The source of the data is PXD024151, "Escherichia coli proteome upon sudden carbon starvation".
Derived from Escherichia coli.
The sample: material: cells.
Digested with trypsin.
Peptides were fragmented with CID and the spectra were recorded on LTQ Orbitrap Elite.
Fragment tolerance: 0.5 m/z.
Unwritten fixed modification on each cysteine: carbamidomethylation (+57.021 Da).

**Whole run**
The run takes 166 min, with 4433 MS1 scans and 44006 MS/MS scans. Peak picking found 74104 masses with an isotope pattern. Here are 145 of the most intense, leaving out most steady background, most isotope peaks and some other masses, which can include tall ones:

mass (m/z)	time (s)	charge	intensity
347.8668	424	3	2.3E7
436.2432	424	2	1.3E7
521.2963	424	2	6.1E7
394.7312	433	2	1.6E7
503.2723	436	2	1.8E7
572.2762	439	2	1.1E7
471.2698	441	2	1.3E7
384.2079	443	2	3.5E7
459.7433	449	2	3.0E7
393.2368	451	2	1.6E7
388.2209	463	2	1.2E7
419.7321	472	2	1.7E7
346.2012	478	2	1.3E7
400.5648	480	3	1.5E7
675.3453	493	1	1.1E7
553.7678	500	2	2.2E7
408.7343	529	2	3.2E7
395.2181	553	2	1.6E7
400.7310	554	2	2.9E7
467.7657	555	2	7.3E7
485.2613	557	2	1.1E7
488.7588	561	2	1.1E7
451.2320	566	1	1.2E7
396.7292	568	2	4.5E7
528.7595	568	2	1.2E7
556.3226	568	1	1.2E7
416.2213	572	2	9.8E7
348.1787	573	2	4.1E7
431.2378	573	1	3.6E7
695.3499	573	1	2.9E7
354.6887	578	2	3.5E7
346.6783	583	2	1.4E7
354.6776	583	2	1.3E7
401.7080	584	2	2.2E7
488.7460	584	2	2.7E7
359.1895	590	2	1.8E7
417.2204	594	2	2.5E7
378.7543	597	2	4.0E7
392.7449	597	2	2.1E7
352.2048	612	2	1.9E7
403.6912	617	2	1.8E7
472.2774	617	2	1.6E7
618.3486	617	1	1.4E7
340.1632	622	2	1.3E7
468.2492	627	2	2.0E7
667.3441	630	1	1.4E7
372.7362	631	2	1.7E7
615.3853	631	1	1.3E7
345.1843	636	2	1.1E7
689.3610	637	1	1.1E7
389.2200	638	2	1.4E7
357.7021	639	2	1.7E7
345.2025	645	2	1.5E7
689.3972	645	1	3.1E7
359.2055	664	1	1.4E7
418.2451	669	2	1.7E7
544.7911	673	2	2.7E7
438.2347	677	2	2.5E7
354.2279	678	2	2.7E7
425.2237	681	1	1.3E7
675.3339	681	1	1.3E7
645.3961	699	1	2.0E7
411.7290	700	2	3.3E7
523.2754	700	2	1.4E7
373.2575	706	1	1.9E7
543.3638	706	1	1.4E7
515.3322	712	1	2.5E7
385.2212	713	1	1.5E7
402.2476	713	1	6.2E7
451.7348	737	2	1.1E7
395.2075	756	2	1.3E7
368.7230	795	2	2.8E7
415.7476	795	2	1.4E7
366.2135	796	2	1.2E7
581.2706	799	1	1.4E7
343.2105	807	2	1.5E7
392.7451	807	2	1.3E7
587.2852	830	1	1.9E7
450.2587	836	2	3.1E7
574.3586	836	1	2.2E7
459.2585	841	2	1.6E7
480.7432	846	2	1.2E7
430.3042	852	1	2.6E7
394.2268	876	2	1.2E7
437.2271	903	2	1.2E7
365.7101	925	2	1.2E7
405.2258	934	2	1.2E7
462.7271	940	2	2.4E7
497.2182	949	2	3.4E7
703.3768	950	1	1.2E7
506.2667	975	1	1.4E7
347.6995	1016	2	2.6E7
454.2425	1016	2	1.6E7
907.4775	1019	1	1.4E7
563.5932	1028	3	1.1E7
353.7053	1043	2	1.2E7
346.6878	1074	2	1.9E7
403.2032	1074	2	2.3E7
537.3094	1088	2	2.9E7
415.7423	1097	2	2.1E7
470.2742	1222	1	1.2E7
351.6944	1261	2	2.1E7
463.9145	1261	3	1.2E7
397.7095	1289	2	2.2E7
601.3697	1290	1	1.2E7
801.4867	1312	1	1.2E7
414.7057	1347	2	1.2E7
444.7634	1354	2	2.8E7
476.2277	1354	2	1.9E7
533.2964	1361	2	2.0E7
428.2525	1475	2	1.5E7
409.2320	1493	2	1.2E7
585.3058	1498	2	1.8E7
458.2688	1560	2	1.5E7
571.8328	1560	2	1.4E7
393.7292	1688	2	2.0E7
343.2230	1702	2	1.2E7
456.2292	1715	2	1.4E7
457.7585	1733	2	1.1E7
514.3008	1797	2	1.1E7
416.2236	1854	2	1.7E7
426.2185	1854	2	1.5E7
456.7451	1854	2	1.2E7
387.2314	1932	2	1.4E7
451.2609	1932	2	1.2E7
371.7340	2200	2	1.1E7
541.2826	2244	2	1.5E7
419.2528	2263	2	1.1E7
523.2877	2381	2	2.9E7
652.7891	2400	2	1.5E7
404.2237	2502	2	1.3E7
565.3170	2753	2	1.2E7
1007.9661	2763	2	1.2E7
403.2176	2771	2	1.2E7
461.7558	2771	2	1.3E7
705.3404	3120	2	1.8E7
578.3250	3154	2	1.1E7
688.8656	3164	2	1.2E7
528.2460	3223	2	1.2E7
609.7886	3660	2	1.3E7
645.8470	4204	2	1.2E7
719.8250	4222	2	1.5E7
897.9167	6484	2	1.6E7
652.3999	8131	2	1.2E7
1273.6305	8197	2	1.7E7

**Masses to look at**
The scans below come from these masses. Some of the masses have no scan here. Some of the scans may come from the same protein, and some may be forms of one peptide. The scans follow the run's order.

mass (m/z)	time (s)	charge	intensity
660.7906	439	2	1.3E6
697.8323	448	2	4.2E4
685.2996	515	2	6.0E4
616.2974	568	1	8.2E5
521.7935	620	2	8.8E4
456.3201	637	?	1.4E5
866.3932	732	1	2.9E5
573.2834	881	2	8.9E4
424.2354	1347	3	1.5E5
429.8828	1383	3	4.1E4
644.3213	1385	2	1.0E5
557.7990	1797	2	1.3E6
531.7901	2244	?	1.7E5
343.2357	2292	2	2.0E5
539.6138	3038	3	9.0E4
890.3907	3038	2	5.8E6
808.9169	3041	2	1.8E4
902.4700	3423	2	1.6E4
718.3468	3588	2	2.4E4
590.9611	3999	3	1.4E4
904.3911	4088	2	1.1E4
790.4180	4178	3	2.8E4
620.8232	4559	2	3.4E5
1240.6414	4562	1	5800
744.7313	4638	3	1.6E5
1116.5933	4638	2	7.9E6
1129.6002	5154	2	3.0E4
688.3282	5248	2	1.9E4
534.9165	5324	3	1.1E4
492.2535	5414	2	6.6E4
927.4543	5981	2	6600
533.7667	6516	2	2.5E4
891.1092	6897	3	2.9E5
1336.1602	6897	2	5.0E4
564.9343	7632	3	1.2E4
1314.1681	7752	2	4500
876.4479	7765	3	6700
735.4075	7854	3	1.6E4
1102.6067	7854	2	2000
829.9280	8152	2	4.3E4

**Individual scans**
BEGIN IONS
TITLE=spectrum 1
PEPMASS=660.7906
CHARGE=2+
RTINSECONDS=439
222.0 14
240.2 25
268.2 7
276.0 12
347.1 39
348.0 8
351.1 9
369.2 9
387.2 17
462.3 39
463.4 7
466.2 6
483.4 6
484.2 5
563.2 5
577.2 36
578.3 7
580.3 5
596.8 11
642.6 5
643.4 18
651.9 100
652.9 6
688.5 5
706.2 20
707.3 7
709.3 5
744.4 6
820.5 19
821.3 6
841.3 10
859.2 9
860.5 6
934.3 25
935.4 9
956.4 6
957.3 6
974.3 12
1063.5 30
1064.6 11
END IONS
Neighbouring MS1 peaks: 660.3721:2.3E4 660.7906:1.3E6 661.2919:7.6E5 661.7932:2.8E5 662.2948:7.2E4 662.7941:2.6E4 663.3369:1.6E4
Identified fragments:
y2 +TR 276.0
y3 +A 347.1
y4 +D 462.3
y5 +D 577.2
y6 +E 706.2
y7 +N 820.5
y8 +N 934.3
y9 +E 1063.5
y10++ +K 596.8
b3 +EKE 387.2
b6 +NNE 744.4
b7 +D 859.2
b8 +D 974.3
b2-H2O 240.2
b3-H2O 369.2
b7-H2O 841.3
b8-H2O 956.4
p-H2O++ 651.9
y4 isotope 463.4
y5 isotope 578.3
y6 isotope 707.3
y7 isotope 821.3
y8 isotope 935.4
y9 isotope 1064.6
Putative IDs: {"EKENNEDDATR": "confident"}

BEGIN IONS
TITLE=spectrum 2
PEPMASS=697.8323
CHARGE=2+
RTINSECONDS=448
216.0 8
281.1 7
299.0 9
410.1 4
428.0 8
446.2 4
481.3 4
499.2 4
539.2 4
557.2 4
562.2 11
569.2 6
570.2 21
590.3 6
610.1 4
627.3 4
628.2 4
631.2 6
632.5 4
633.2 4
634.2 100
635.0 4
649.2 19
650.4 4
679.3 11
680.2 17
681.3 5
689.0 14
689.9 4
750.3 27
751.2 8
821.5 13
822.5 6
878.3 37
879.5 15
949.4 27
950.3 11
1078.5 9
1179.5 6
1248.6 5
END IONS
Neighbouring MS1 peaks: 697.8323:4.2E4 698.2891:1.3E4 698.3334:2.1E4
Identified fragments:
y5 562.2
y6 +S 649.2
y7 +T 750.3
y8 +A 821.5
y9 +G 878.3
y10 +A 949.4
y11 +E 1078.5
y12 +T 1179.5
y12++ 590.3
b2 +NT 216.0
b4 +TE 446.2
b13 1248.6
y6-H2O 631.2
b3-H2O 299.0
b4-H2O 428.0
b5-H2O 499.2
b6-NH3 557.2
b7-H2O 627.3
p-H2O++ 689.0
y6 isotope 650.4
y7 isotope 751.2
y8 isotope 822.5
y9 isotope 879.5
y10 isotope 950.3
Putative IDs: {"NTTEAGATSGSRDK": "confident"}

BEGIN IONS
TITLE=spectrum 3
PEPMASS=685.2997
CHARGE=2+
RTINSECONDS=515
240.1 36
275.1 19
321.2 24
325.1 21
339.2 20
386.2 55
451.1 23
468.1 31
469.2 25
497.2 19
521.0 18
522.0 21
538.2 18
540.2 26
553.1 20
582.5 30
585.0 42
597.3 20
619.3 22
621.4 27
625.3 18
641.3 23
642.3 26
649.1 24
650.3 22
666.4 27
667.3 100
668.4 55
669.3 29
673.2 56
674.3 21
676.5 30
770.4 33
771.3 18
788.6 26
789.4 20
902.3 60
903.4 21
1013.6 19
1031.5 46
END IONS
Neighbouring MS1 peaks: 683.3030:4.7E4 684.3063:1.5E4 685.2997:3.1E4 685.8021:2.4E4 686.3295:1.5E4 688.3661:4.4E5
Identified fragments:
y5 673.2
y7 +ND 902.3
y8 +E 1031.5
y9++ +H 585.0
b3 +SNH 339.2
b4 +E 468.1
b3-H2O 321.2
b4-NH3 451.1
p-H2O++ 676.5
y5 isotope 674.3
y7 isotope 903.4
Putative IDs: {"SNHENDNQQQR": "confident"}

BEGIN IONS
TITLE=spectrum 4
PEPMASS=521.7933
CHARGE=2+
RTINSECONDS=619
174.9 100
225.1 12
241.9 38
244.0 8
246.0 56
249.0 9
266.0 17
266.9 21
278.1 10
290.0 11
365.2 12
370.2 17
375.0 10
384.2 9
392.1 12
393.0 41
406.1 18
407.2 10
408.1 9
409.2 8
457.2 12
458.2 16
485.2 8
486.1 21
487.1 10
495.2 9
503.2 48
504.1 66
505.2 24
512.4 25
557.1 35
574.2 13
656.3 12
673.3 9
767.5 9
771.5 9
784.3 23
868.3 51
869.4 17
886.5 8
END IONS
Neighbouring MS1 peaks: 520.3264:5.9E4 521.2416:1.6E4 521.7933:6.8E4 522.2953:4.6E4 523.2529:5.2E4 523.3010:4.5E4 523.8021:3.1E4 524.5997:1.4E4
Identified fragments:
y1 +R 174.9
y2 +D 290.0
y4 +GR 503.2
y5 +A 574.2
y6 +V 673.3
b2 +LQ 241.9
b3 +Q 370.2
b8 868.3
y4-H2O 485.2
y4-NH3 486.1
y6-NH3 656.3
y7-NH3 784.3
b2-NH3 225.1
b8 isotope 869.4
Putative IDs: {"LQQVAGRDR": "confident"}

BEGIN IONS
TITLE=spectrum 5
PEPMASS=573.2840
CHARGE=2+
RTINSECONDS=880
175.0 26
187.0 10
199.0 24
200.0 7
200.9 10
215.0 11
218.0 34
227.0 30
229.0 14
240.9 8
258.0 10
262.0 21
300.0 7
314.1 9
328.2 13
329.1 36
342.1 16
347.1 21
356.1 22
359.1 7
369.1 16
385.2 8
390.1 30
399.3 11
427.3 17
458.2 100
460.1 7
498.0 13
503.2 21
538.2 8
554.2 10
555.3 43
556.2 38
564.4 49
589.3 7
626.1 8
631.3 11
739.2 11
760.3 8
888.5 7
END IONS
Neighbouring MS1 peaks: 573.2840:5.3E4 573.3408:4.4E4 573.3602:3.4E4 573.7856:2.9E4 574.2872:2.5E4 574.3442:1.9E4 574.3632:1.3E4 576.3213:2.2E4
Identified fragments:
y1 +R 175.0
y2 +S 262.0
y3 +Q 390.1
y4 +L 503.2
y5 +Q 631.3
y6 +E 760.3
y7 +Q 888.5
b2 +QE 258.0
b2-NH3 240.9
b3-NH3 369.1
b4-NH3 498.0
b5-NH3 626.1
b6-NH3 739.2
p-H2O++ 564.4
Putative IDs: {"QEQEQLQSR": "confident"}

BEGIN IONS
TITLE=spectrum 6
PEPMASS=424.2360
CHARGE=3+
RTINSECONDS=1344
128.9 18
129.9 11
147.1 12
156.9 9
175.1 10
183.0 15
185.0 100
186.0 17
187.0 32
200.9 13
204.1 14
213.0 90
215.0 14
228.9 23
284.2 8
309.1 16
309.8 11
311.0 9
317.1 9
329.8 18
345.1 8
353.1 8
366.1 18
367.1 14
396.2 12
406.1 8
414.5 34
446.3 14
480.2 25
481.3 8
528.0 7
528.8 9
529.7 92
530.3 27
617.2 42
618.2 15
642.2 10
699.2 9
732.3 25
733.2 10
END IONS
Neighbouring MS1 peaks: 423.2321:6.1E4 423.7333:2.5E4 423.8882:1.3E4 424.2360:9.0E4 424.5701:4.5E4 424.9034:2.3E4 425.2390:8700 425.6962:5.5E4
Identified fragments:
y1 +R 175.1
y5++ 309.1
y6++ +N 366.1
y9++ +AEQ 529.7
b2 +VL 213.0
b3 +A 284.2
a2 185.0
Putative IDs: {"VLAEQNADVRR": "confident"}

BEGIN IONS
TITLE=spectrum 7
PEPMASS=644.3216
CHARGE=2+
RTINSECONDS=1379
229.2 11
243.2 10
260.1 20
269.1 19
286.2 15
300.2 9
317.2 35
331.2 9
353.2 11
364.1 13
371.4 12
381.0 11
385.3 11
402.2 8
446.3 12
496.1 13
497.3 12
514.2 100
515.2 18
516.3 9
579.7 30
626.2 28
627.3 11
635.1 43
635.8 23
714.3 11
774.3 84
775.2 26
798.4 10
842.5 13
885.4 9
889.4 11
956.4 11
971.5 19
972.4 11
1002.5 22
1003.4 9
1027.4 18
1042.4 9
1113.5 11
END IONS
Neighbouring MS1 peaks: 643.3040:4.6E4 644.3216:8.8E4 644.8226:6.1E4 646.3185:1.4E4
Identified fragments:
y3 +AAR 317.2
y4 +E 446.3
y7 +EAQ 774.3
y8 +D 889.4
y9 +L 1002.5
y10++ +R 579.7
b2 +ER 286.2
b4 +LD 514.2
b6 +EA 714.3
b7 +Q 842.5
b8 +E 971.5
b9 +A 1042.4
b10 +A 1113.5
y2-NH3 229.2
y3-NH3 300.2
b2-NH3 269.1
a3 371.4
p-H2O++ 635.1
b4 isotope 515.2
y7 isotope 775.2
b8 isotope 972.4
y9 isotope 1003.4
Putative IDs: {"ERLDEAQEAAR": "confident"}

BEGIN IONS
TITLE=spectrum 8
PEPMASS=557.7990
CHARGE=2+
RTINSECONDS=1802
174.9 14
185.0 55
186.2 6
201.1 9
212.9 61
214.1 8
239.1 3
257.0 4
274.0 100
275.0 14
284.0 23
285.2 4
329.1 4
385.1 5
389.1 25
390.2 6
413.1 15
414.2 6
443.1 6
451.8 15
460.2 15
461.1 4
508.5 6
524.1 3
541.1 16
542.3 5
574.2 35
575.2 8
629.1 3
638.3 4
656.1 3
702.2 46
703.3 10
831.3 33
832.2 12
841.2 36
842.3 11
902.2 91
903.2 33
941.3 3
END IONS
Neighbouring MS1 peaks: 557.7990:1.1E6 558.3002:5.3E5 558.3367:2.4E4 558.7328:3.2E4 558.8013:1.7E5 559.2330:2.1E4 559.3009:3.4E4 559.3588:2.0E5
Compared with scan 6, the neutral mass is about 156.10 Da lighter. The peaks in common include that scan's b2, b3 and y1. Moved by the same mass, divided by the ion's charge: that scan's y9++ to 451.8 (y8++ here).
Identified fragments:
y1 +R 174.9
y2 +V 274.0
y3 +D 389.1
y4 +A 460.2
y5 +N 574.2
y6 +Q 702.2
y7 +E 831.3
y8 +A 902.2
y8++ 451.8
b2 +VL 212.9
b3 +A 284.0
b4 +E 413.1
b5 +Q 541.1
b8 +NAD 841.2
y2-NH3 257.0
b5-NH3 524.1
b6-NH3 638.3
a2 185.0
a4 385.1
y3 isotope 390.2
y4 isotope 461.1
y5 isotope 575.2
y6 isotope 703.3
y7 isotope 832.2
b8 isotope 842.3
y8 isotope 903.2
Putative IDs: {"VLAEQNADVR": "confident"}

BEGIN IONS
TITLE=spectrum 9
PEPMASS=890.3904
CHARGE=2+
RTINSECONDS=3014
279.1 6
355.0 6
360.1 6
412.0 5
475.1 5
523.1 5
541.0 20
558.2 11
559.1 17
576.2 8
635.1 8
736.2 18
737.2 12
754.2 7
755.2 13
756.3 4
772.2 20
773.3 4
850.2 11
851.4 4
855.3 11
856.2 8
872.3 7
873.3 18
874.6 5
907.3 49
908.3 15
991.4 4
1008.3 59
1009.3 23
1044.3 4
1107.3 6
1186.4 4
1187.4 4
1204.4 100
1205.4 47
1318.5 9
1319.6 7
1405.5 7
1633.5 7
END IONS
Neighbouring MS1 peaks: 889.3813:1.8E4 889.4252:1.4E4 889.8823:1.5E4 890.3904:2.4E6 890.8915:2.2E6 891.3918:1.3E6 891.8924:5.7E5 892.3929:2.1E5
Identified fragments:
y3 +NVK 360.1
y4 +D 475.1
y5 +C 635.1
y6 +T 736.2
y7 +N 850.2
y8 +G 907.3
y9 +T 1008.3
y10 +V 1107.3
y11 +P 1204.4
y12 +N 1318.5
y13 +S 1405.5
b6 576.2
b8 +PV 772.2
b9 +T 873.3
b11 +GN 1044.3
b16 1633.5
y9-NH3 991.4
y11-H2O 1186.4
y11-NH3 1187.4
b6-H2O 558.2
b6-NH3 559.1
b8-H2O 754.2
b8-NH3 755.2
b9-H2O 855.3
b8-NH3 isotope 756.3
b8 isotope 773.3
y7 isotope 851.4
y8 isotope 908.3
y9 isotope 1009.3
y11 isotope 1205.4
y12 isotope 1319.6
Putative IDs: {"GMGESNPVTGNTCDNVK": "confident"}

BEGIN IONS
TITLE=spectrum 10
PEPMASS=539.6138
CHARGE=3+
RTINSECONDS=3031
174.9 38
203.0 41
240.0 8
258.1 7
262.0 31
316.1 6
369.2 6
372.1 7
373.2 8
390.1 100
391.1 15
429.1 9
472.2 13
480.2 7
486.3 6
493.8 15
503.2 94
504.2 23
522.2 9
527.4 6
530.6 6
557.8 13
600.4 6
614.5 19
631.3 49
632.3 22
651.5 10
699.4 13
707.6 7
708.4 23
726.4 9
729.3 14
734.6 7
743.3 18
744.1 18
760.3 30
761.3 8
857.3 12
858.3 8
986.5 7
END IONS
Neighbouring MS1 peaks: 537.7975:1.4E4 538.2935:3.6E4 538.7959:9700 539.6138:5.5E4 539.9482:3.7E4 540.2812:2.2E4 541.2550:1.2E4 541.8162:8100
Relative to scan 5, the neutral mass is about 471.27 Da heavier. Shared peaks include that scan's y2, y3, y4, y5 and y6. Shifted by that mass: scan 5's b2 to 729.3 (b6 here).
Identified fragments:
y2 +SR 262.0
y3 +Q 390.1
y4 +L 503.2
y5 +Q 631.3
y6 +E 760.3
y10++ 651.5
y11++ +L 708.4
b2 +MA 203.0
b3 +L 316.1
b4 +R 472.2
b5 +Q 600.4
b6 +E 729.3
b7 +Q 857.3
b7++ 429.1
b8 +E 986.5
b8++ 493.8
b9++ +Q 557.8
b10++ +L 614.5
y3-NH3 373.2
y4-NH3 486.3
y1 or a2 174.9
y11-NH3++ or y11-H2O++ 699.4
y12++ or y6-NH3 743.3
y3 isotope 391.1
y4 isotope 504.2
y5 isotope 632.3
y6 isotope 761.3
b7 isotope 858.3
Putative IDs: {"MALRQEQEQLQSR": "confident"}

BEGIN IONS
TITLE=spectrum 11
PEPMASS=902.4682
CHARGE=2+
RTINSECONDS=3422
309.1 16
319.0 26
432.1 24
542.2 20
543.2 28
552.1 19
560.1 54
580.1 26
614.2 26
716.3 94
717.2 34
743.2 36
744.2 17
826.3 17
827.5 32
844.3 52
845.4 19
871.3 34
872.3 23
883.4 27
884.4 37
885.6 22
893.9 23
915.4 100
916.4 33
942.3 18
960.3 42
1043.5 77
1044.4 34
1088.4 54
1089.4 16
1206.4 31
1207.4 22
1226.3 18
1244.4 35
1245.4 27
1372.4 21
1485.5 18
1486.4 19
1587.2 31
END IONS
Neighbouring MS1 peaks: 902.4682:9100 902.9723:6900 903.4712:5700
Identified fragments:
y3 +TAK 319.0
y4 +L 432.1
y5 +Q 560.1
y7 +GV 716.3
y8 +Q 844.3
y9 +A 915.4
y10 +K 1043.5
y11 +Y 1206.4
b10 960.3
b11 +Q 1088.4
b13 +GV 1244.4
b14 +Q 1372.4
b15 +L 1485.5
y5-H2O 542.2
y5-NH3 543.2
y8-H2O 826.3
b7-H2O 580.1
b9-H2O 871.3
b10-H2O 942.3
b13-H2O 1226.3
b8-H2O or b15++ 743.2
y7 isotope 717.2
y8 isotope 845.4
y9 isotope 916.4
y10 isotope 1044.4
b11 isotope 1089.4
y11 isotope 1207.4
b13 isotope 1245.4
b15 isotope 1486.4
Putative IDs: {"GSVEN(-nh3)GAYKAQGVQLTAK": "leaning"}

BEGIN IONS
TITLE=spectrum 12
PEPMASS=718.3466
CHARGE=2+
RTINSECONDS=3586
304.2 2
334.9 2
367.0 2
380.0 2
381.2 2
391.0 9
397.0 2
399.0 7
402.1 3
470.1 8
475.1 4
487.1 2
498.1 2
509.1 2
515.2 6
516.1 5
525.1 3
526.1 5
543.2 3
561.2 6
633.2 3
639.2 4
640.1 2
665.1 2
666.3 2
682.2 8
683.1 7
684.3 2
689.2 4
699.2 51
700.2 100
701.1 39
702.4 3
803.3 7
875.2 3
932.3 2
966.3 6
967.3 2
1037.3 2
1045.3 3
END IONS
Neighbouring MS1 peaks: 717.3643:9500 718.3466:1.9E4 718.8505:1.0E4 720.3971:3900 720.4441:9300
Identified fragments:
y3 +SER 391.0
y5 +GL 561.2
y6 +Q 689.2
y7 +N 803.3
y7++ 402.1
y8 +Y 966.3
b4 399.0
b5 +A 470.1
b6 +Y 633.2
b8 +NQ 875.2
b9 +G 932.3
b10 +L 1045.3
y5-H2O 543.2
y8 isotope 967.3
Putative IDs: {"(+26)-IGSDAYNQGLSER": "fairly confident"}

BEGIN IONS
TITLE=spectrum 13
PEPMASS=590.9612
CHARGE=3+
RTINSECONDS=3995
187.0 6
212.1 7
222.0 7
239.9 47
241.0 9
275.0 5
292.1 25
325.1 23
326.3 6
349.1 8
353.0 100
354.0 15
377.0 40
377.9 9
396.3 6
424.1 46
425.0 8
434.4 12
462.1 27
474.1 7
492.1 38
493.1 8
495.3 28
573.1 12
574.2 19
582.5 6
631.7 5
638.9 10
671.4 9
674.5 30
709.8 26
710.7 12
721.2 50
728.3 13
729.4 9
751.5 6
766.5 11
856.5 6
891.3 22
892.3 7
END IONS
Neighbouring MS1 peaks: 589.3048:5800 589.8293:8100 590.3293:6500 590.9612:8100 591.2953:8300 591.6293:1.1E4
Identified fragments:
y3 +MAR 377.0
y4 +D 492.1
y6 +HV 728.3
y10++ 638.9
y11++ +A 674.5
y12++ +A 709.8
y13++ +L 766.5
b2 +(pyro)-QQ 239.9
b3 +L 353.0
b4 +A 424.1
y4-H2O 474.1
y5-H2O 573.1
b2-H2O 222.0
a2 212.1
a3 325.1
y9++ or y5-NH3 574.2
b3 isotope 354.0
y3 isotope 377.9
b4 isotope 425.0
y4 isotope 493.1
Putative IDs: {"(pyro)-QQLAAEQYKHVDMAR": "confident"}

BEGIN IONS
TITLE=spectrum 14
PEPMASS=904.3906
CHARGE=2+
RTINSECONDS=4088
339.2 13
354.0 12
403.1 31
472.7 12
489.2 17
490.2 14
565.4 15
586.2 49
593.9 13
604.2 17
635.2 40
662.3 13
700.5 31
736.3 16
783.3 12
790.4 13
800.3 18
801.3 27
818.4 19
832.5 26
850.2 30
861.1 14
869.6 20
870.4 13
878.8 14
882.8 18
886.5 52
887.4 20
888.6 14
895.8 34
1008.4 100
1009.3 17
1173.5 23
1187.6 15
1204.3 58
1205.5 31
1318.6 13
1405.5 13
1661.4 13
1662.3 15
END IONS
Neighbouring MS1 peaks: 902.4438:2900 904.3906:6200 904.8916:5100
Compared with scan 9, this peptide measures about 28.00 Da heavier. The peaks in common include scan 9's y5, y6, y7, y9, y12 and y13. Moved by the same mass: scan 9's b6 to 604.2, b8 to 800.3.
Identified fragments:
y5 635.2
y6 +T 736.3
y7 +N 850.2
y9 +TG 1008.4
y12 +NPV 1318.6
y13 +S 1405.5
b4 403.1
b6 +SN 604.2
b8 +PV 800.3
b12 1173.5
y11-H2O++ 593.9
b6-H2O 586.2
b8-NH3 783.3
p-H2O++ 895.8
y9 isotope 1009.3
Putative IDs: {"(fo)-GMGESNPVTGNTCDNVK": "fairly confident"}

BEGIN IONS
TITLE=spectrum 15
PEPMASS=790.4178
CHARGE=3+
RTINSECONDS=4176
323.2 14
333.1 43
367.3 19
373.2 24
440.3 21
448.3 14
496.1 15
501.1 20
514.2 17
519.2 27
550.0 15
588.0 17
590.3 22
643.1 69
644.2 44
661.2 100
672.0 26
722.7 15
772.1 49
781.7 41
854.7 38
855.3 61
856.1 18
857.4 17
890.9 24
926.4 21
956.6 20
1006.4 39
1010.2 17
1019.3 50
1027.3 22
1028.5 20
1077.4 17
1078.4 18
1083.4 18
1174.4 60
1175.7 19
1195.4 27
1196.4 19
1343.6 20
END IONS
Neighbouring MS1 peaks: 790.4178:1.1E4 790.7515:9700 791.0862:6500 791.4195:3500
Identified fragments:
y9 1006.4
y10 +A 1077.4
y11 +P 1174.4
y13++ +PA 672.0
y13+++ 448.3
y17++ 855.3
y18++ +A 890.9
y19++ +A 926.4
y21++ +GE 1019.3
y22++ +Q 1083.4
b3 +FGQ 333.1
b5 +GE 519.2
b6 +A 590.3
b7 +A 661.2
b9 +PV 857.4
b10 +V 956.6
b11 +A 1027.3
b11++ 514.2
b13 +PA 1195.4
y4-NH3 496.1
b4-NH3 373.2
b5-H2O 501.1
b7-H2O 643.1
y11++ or y18-H2O+++ 588.0
b13 isotope 1196.4
Putative IDs: {"FGQGEAAPVVAPAPAPAPEVQTKH": "fairly confident"}

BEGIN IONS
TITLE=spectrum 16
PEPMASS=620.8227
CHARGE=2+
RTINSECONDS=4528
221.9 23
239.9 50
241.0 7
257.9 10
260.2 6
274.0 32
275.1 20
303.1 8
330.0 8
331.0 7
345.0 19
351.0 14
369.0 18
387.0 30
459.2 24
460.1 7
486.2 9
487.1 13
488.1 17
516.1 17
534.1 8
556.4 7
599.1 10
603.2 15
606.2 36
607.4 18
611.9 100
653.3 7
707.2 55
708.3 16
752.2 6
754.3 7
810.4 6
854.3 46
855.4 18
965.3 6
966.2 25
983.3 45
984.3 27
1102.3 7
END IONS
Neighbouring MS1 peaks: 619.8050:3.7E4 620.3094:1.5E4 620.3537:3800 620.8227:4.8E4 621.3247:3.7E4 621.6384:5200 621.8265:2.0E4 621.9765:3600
Identified fragments:
y3 +GIR 345.0
y4 +N 459.2
y5 +F 606.2
y6 +T 707.2
y7 +F 854.3
y8 +E 983.3
y9++ +K 556.4
b2 +EK 257.9
b3 +E 387.0
b4 +F 534.1
y8-H2O 965.3
y8-NH3 966.2
b2-H2O 239.9
b3-H2O 369.0
b4-H2O 516.1
a6 754.3
p-H2O++ 611.9
y4 isotope 460.1
y5 isotope 607.4
y6 isotope 708.3
y7 isotope 855.4
y8 isotope 984.3
Putative IDs: {"EKEFTFNGIR": "confident"}

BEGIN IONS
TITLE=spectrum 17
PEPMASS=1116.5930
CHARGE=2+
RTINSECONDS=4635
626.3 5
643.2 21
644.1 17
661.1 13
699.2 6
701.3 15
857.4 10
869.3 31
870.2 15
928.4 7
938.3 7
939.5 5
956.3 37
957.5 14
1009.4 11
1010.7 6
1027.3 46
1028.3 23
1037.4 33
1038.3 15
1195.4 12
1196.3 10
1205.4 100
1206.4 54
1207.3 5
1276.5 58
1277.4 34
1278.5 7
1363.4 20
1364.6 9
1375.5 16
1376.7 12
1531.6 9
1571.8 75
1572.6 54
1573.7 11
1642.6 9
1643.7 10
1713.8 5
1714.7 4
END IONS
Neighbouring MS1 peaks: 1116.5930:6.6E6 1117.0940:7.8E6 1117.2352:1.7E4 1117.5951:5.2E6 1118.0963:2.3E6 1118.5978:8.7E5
Against scan 15, the neutral mass is about 137.06 Da lighter. Shared peaks include scan 15's b7, b10, b11 and b13. Moved by the same mass: that scan's y9 to 869.3 (y8 here), y11 to 1037.4 (y10 here).
Identified fragments:
y6 701.3
y8 +PA 869.3
y10 +PA 1037.4
y12 +PA 1205.4
y13 +A 1276.5
y14 +V 1375.5
y16 +PV 1571.8
y17 +A 1642.6
y18 +A 1713.8
b7 661.1
b10 +PVV 956.3
b11 +A 1027.3
b13 +PA 1195.4
b15 +PA 1363.4
b17 +PA 1531.6
b7-H2O 643.2
b10-H2O 938.3
b11-H2O 1009.4
a10 928.4
y18++ or b9 857.4
y8 isotope 870.2
b10-H2O isotope 939.5
b11 isotope 1028.3
y10 isotope 1038.3
b13 isotope 1196.3
y12 isotope 1206.4
y13 isotope 1277.4
y14 isotope 1376.7
y16 isotope 1572.6
y17 isotope 1643.7
y18 isotope 1714.7
Putative IDs: {"FGQGEAAPVVAPAPAPAPEVQTK": "fairly confident"}

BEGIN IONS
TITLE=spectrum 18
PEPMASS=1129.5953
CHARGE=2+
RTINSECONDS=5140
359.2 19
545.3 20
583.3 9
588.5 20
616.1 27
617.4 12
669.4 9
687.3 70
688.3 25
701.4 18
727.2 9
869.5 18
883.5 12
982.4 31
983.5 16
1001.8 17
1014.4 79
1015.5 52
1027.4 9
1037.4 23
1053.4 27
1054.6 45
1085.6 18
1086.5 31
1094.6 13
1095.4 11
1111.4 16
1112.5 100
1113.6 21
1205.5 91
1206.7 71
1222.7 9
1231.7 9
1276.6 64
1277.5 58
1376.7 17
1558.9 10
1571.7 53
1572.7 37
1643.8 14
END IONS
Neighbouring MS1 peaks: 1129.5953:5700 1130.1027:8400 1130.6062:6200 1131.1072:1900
Compared with scan 17, the neutral mass is about 26.00 Da heavier. Recurring here: that scan's y6, y8, y10, y12, y13 and y16. Moved by the same mass: that scan's b7 to 687.3, b10 to 982.4, b11 to 1053.4.
Identified fragments:
y6 701.4
y8 +PA 869.5
y10 +PA 1037.4
y12 +PA 1205.5
y13 +A 1276.6
y16 +PVV 1571.7
y21++ 1014.4
b3 +(+26)-FGQ 359.2
b5 +GE 545.3
b6 +A 616.1
b7 +A 687.3
b9 +PV 883.5
b10 +V 982.4
b11 +A 1053.4
b7-H2O 669.4
b7 isotope 688.3
b10 isotope 983.5
y12 isotope 1206.7
y13 isotope 1277.5
y16 isotope 1572.7
Putative IDs: {"(+26)-FGQGEAAPVVAPAPAPAPEVQTK": "fairly confident"}

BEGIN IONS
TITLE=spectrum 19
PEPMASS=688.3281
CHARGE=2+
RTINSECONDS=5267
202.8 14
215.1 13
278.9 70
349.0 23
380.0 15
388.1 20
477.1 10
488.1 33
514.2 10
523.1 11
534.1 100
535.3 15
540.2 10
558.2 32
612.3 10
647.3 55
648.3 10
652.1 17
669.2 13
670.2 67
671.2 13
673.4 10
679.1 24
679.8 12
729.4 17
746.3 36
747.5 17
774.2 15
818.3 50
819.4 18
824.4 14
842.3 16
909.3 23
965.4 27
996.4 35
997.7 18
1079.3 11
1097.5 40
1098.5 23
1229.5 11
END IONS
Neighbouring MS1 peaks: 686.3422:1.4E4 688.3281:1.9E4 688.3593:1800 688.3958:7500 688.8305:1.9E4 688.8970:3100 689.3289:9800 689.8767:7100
Identified fragments:
y3 +AMK 349.0
y4 +Q 477.1
y5 +G 534.1
y6 +I 647.3
y7 +V 746.3
y8 +Y 909.3
y9 +S 996.4
y10 +T 1097.5
b2 +MM(ox) 278.9
b3 +T 380.0
b7 842.3
b11 1229.5
y10-H2O++ 540.2
b5-H2O 612.3
b7-H2O 824.4
p-H2O++ 679.1
y5 isotope 535.3
y6 isotope 648.3
y7 isotope 747.5
Putative IDs: {"MM(ox)TSYVIGQAMK": "tentative", "M(ox)MTSYVIGQAMK": "tentative"}

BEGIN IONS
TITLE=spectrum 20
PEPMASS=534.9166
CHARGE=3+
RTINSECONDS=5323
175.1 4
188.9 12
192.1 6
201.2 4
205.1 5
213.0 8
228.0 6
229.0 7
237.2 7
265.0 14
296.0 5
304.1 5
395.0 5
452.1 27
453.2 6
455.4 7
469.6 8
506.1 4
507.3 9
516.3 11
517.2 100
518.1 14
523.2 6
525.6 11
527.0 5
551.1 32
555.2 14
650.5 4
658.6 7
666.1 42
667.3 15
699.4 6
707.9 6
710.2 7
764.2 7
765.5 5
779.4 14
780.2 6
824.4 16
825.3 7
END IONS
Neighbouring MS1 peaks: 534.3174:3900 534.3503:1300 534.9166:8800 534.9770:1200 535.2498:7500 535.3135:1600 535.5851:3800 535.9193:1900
Identified fragments:
y1 +R 175.1
y3++ +NS 188.9
y9++ 527.0
b3 +AGV 228.0
b5 +CY 551.1
b9++ 507.3
Putative IDs: {"AGVCYSM(ox)LDTINSR": "fairly confident"}

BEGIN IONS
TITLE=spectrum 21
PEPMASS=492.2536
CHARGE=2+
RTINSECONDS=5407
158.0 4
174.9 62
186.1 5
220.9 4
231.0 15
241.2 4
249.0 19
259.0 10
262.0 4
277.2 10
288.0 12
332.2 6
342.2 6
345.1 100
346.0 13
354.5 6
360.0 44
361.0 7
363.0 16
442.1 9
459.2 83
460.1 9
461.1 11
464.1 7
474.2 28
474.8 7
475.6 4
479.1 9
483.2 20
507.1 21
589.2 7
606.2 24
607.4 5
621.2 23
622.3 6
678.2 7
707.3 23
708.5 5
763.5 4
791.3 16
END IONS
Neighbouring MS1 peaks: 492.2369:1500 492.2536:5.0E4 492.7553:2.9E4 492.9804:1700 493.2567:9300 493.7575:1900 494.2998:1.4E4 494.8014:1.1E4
Against scan 16, this peptide measures about 257.14 Da lighter. The peaks in common include that scan's y3, y4, y5 and y6. Shifted by that mass: scan 16's b4 to 277.2 (b2 here).
Identified fragments:
y1 +R 174.9
y2 +I 288.0
y3 +G 345.1
y4 +N 459.2
y5 +F 606.2
y6 +T 707.3
b2 +EF 277.2
y1-NH3 158.0
y4-NH3 442.1
y5-NH3 589.2
b2-H2O 259.0
b3-H2O 360.0
b4-H2O 507.1
b5-H2O 621.2
b6-H2O 678.2
b7-H2O 791.3
a2 249.0
p-H2O++ 483.2
y4 isotope 460.1
y5 isotope 607.4
Putative IDs: {"EFTFNGIR": "confident"}

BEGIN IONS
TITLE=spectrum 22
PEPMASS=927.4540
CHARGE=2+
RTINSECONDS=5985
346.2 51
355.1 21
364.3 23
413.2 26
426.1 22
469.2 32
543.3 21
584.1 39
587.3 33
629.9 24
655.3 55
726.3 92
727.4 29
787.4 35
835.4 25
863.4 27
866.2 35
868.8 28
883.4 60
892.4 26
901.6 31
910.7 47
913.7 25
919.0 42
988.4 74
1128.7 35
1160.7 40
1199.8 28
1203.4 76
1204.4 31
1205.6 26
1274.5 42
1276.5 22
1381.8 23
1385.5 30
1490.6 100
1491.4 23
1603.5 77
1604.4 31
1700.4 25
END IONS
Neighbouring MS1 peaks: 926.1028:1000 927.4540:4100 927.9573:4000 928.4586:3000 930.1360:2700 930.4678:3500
Identified fragments:
y3 +YMR 469.2
y4 +D 584.1
y5 +A 655.3
y6 +A 726.3
y8 +YV 988.4
y10 +TN 1203.4
y11 +A 1274.5
y13 +SE 1490.6
y14 +I 1603.5
b3 +HLI 364.3
b8 866.2
b10 +YV 1128.7
b11 +A 1199.8
b3-H2O 346.2
b13 or y12-H2O 1385.5
y6 isotope 727.4
y10 isotope 1204.4
y14 isotope 1604.4
Putative IDs: {"HLISEATNYVAADYMR": "confident"}

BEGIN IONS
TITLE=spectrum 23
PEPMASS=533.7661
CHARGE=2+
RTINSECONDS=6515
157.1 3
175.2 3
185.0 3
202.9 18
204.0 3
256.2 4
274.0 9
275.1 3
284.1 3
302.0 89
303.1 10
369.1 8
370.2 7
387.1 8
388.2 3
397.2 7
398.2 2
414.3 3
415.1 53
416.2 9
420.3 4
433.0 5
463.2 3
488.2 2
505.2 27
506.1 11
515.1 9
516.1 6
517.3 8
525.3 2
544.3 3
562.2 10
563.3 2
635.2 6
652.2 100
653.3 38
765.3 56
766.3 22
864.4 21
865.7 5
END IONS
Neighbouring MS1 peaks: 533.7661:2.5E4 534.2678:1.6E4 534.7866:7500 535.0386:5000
Identified fragments:
y4 505.2
y5 +F 652.2
y6 +L 765.3
y7 +V 864.4
b2 +SD 202.9
b3 +V 302.0
b4 +L 415.1
b5 +F 562.2
y4-NH3 488.2
y5-NH3 635.2
b2-H2O 185.0
b3-H2O 284.1
b4-H2O 397.2
b5-H2O 544.3
a3 274.0
a4 387.1
b4-H2O isotope 398.2
b4 isotope 416.2
y4 isotope 506.1
b5 isotope 563.3
y5 isotope 653.3
y6 isotope 766.3
Putative IDs: {"SDVLFN(-nh3)FNK": "doubtful", "SDVLFNFN(-nh3)K": "doubtful"}

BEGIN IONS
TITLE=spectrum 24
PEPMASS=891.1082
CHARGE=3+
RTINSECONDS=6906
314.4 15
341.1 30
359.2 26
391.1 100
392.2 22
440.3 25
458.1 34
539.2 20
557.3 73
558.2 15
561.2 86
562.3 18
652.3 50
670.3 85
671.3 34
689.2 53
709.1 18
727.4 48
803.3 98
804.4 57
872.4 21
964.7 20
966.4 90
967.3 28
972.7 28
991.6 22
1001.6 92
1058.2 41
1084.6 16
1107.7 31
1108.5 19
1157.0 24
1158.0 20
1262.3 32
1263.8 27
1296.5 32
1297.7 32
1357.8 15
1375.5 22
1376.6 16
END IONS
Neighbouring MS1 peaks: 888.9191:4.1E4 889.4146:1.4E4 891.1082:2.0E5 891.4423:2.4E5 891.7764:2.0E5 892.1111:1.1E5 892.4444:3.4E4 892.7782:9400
Against scan 12, the neutral mass is about 1235.62 Da heavier. Shared peaks include that scan's y3, y5, y6, y7 and y8.
Identified fragments:
y3 +SER 391.1
y5 +GL 561.2
y6 +Q 689.2
y7 +N 803.3
y8 +Y 966.4
y12 1296.5
y17++ 972.7
y18++ +G 1001.6
y19++ +L 1058.2
y20++ +V 1107.7
y21++ +V 1157.0
b4 359.2
b5 +V 458.1
b6 +V 557.3
b7 +L 670.3
b8 +G 727.4
b13 1375.5
b21++ 1084.6
b4-H2O 341.1
b6-H2O 539.2
b7-H2O 652.3
b9-H2O 872.4
y3 isotope 392.2
b6 isotope 558.2
y5 isotope 562.3
b7 isotope 671.3
y7 isotope 804.4
y8 isotope 967.3
y12 isotope 1297.7
b13 isotope 1376.6
Putative IDs: {"DGSVVVLGYTDRIGSDAYNQGLSER": "confident"}

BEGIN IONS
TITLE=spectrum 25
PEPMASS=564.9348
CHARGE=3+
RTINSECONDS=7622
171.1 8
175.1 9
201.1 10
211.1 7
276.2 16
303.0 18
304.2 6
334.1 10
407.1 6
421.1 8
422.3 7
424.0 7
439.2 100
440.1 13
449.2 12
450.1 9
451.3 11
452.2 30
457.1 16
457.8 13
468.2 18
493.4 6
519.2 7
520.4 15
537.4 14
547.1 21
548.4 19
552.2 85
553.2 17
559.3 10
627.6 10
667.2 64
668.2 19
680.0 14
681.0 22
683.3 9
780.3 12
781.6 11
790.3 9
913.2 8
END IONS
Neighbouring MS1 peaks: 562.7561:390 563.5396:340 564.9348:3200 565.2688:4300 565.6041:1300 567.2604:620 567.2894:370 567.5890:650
Identified fragments:
y1 +R 175.1
y2 +T 276.2
y3 +Y 439.2
y4 +I 552.2
y5 +D 667.2
y6 +L 780.3
y13++ 790.3
b2 +LG 171.1
b3 +Y 334.1
b8 913.2
b8++ 457.1
b11++ +LDI 627.6
y3-H2O 421.1
y3 isotope 440.1
y4 isotope 553.2
y5 isotope 668.2
Putative IDs: {"LGYPITDDLDIYTR with a calcium ion in place of two protons (+37.947 Da) (unlocalised)": "fairly confident"}

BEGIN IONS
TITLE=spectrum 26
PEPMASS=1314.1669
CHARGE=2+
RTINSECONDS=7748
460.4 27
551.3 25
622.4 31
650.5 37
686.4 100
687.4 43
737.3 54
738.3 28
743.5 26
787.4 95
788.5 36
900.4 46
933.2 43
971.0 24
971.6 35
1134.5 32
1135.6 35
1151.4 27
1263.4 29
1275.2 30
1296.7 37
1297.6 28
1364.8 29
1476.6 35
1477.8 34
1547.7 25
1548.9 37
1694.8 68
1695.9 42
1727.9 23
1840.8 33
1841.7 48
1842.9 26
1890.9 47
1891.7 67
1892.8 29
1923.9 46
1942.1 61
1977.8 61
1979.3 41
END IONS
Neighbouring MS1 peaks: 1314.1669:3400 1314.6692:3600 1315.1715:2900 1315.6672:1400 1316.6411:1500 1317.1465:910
Identified fragments:
y4 460.4
y6 +PE 686.4
y7 +T 787.4
y8 +I 900.4
y10 +YA 1134.5
y11 +E 1263.4
y14 +GGV 1476.6
y15 +A 1547.7
y16 +F 1694.8
y18 +PV 1890.9
y19 +S 1977.8
b5 551.3
b6 +V 650.5
b7 +S 737.3
b9 +PV 933.2
b11 +FA 1151.4
b14 +GGV 1364.8
b17 +EYA 1727.9
b18 +I 1840.8
b19 +T 1942.1
b19-H2O 1923.9
y9 or b19++ 971.6
y6 isotope 687.4
b7 isotope 738.3
y7 isotope 788.5
y16 isotope 1695.9
Putative IDs: {"(+26)-NHDTGVSPVFAGGVEYAITPEIATR": "leaning"}

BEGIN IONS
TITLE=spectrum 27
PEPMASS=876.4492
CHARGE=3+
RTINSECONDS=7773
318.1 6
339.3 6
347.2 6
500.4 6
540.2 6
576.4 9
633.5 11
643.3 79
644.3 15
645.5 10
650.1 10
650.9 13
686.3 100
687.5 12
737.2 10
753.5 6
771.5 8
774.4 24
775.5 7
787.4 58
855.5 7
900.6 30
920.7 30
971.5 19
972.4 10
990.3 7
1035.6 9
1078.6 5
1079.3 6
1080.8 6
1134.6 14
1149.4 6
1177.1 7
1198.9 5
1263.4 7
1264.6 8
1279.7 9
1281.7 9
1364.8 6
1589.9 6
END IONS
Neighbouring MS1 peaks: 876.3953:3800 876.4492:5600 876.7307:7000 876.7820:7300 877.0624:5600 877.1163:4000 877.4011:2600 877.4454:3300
Identified fragments:
y3 +ATR 347.2
y6 +PEI 686.3
y7 +T 787.4
y8 +I 900.6
y10 +YA 1134.6
y11 +E 1263.4
y15++ 774.4
b6 650.1
b7 +S 737.2
b11++ 576.4
b13++ +GG 633.5
b14 +V 1364.8
b18++ 920.7
b17-H2O++ 855.5
y9 or b19++ 971.5
y6 isotope 687.5
Putative IDs: {"(+26)-NHDTGVSPVFAGGVEYAITPEIATR": "leaning"}

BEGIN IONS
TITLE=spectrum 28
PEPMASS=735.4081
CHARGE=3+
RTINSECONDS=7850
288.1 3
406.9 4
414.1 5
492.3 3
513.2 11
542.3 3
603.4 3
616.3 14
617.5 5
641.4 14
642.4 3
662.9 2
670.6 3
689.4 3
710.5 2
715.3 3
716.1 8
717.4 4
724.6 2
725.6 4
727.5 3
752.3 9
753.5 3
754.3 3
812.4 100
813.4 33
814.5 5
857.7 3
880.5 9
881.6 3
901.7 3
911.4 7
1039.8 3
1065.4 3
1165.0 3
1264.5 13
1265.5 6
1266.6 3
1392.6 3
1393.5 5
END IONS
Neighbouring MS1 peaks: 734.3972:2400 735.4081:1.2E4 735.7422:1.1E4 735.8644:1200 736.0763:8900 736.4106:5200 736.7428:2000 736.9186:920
Identified fragments:
y2 +IR 288.1
y5 +SQL 616.3
y6 +V 715.3
y7 +P 812.4
y7++ 406.9
y8 +V 911.4
y12++ 662.9
b5 492.3
b7 +FL 752.3
b8 +K 880.5
b13 1392.6
y5 isotope 617.5
b7 isotope 753.5
y7 isotope 813.4
b8 isotope 881.6
Putative IDs: {"GSSLM(ox)FLKPGMQVPVSQLIR": "fairly confident"}

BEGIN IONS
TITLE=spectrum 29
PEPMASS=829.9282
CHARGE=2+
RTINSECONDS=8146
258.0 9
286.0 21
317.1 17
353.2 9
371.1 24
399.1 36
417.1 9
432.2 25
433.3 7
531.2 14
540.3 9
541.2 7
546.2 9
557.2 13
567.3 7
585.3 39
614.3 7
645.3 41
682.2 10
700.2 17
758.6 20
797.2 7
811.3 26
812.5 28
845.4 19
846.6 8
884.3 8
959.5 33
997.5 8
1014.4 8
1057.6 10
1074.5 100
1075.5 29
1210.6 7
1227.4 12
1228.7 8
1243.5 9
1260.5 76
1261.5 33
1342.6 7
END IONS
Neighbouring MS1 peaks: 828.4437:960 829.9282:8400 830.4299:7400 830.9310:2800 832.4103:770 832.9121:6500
Identified fragments:
y3 +GIK 317.1
y4 +D 432.2
y5 +V 531.2
y6 +N 645.3
y7 +L 758.6
y8 +S 845.4
y9 +N 959.5
y10 +D 1074.5
y11 +W 1260.5
b3 +N(deam)GL 286.0
b4 +L 399.1
b5 +W 585.3
b6 +D 700.2
b9 +NSL 1014.4
b11 +NV 1227.4
b12 +D 1342.6
y11-NH3 1243.5
b5-H2O 567.3
b6-H2O 682.2
b7-NH3 797.2
b8-NH3 884.3
b9-NH3 997.5
b11-NH3 1210.6
a3 258.0
a4 371.1
a5 557.2
y4 isotope 433.3
y8 isotope 846.6
y10 isotope 1075.5
y11 isotope 1261.5
Putative IDs: {"N(deam)GLLWDNSLNVDGIK": "fairly confident"}

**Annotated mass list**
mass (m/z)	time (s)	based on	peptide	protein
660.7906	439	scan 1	EKENNEDDATR	prc
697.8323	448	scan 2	NTTEAGATSGSRDK	mukB
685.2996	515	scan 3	SNHENDNQQQR	mukB
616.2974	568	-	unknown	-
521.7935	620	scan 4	LQQVAGRDR	mukB
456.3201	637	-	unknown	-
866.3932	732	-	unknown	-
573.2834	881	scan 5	QEQEQLQSR	mukB
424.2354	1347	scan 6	VLAEQNADVRR	dacA
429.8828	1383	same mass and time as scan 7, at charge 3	ERLDEAQEAAR	mukB
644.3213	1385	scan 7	ERLDEAQEAAR	mukB
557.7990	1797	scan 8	VLAEQNADVR	dacA
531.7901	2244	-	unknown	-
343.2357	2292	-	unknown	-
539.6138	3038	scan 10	MALRQEQEQLQSR	mukB
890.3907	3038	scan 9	GMGESNPVTGNTCDNVK	ompA
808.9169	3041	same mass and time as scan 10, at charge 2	MALRQEQEQLQSR	mukB
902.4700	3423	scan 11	GSVEN(-nh3)GAYKAQGVQLTAK (uncertain)	ompA, if the peptide is right
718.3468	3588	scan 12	(+26)-IGSDAYNQGLSER	ompA
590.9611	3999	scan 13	(pyro)-QQLAAEQYKHVDMAR	mukB
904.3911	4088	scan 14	(fo)-GMGESNPVTGNTCDNVK	ompA
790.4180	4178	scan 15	FGQGEAAPVVAPAPAPAPEVQTKH	ompA
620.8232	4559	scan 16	EKEFTFNGIR	dacA
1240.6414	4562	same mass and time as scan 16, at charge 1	EKEFTFNGIR	dacA
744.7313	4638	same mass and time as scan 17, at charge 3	FGQGEAAPVVAPAPAPAPEVQTK	ompA
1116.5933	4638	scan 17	FGQGEAAPVVAPAPAPAPEVQTK	ompA
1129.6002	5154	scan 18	(+26)-FGQGEAAPVVAPAPAPAPEVQTK	ompA
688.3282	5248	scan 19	MM(ox)TSYVIGQAMK (site uncertain)	dacA
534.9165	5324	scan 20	AGVCYSM(ox)LDTINSR	mukB
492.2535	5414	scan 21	EFTFNGIR	dacA
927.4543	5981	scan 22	HLISEATNYVAADYMR	mukB
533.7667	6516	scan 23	SDVLFN(-nh3)FNK (only a guess)	ompA, if the peptide is right
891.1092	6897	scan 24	DGSVVVLGYTDRIGSDAYNQGLSER	ompA
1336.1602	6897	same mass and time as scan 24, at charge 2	DGSVVVLGYTDRIGSDAYNQGLSER	ompA
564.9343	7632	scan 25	LGYPITDDLDIYTR, carrying a calcium ion in place of two protons (+37.947 Da) at an undetermined site	ompA
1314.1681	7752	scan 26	(+26)-NHDTGVSPVFAGGVEYAITPEIATR (uncertain)	ompA, if the peptide is right
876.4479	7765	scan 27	(+26)-NHDTGVSPVFAGGVEYAITPEIATR (uncertain)	ompA, if the peptide is right
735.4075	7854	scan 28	GSSLM(ox)FLKPGMQVPVSQLIR	dacA
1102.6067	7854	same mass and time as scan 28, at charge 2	GSSLM(ox)FLKPGMQVPVSQLIR	dacA
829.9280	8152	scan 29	N(deam)GLLWDNSLNVDGIK	dacA

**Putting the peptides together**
- Scans 2, 3, 4, 5, 7, 10, 13, 20 and 22: 9 peptides of Chromosome partition protein MukB (mukB, P22523). These scans cover residues 62-75, 83-96, 106-114, 261-276, 300-314, 581-593, 853-863 and 900-910 of its 1486 residues.
- Scans 6, 8, 16, 19, 21, 28 and 29: 7 peptides of D-alanyl-D-alanine carboxypeptidase DacA (dacA, P0AEB4). These scans cover residues 59-69, 77-88, 114-133, 214-223 and 228-242 of its 403 residues.
- Scans 9, 12, 14, 15, 17, 18, 24 and 25: 6 peptides of Outer membrane protein A (ompA, P0A911). These scans cover residues 104-117, 191-214, 252-276 and 299-315 of its 346 residues. Scans 11, 23, 26 and 27 may belong here too.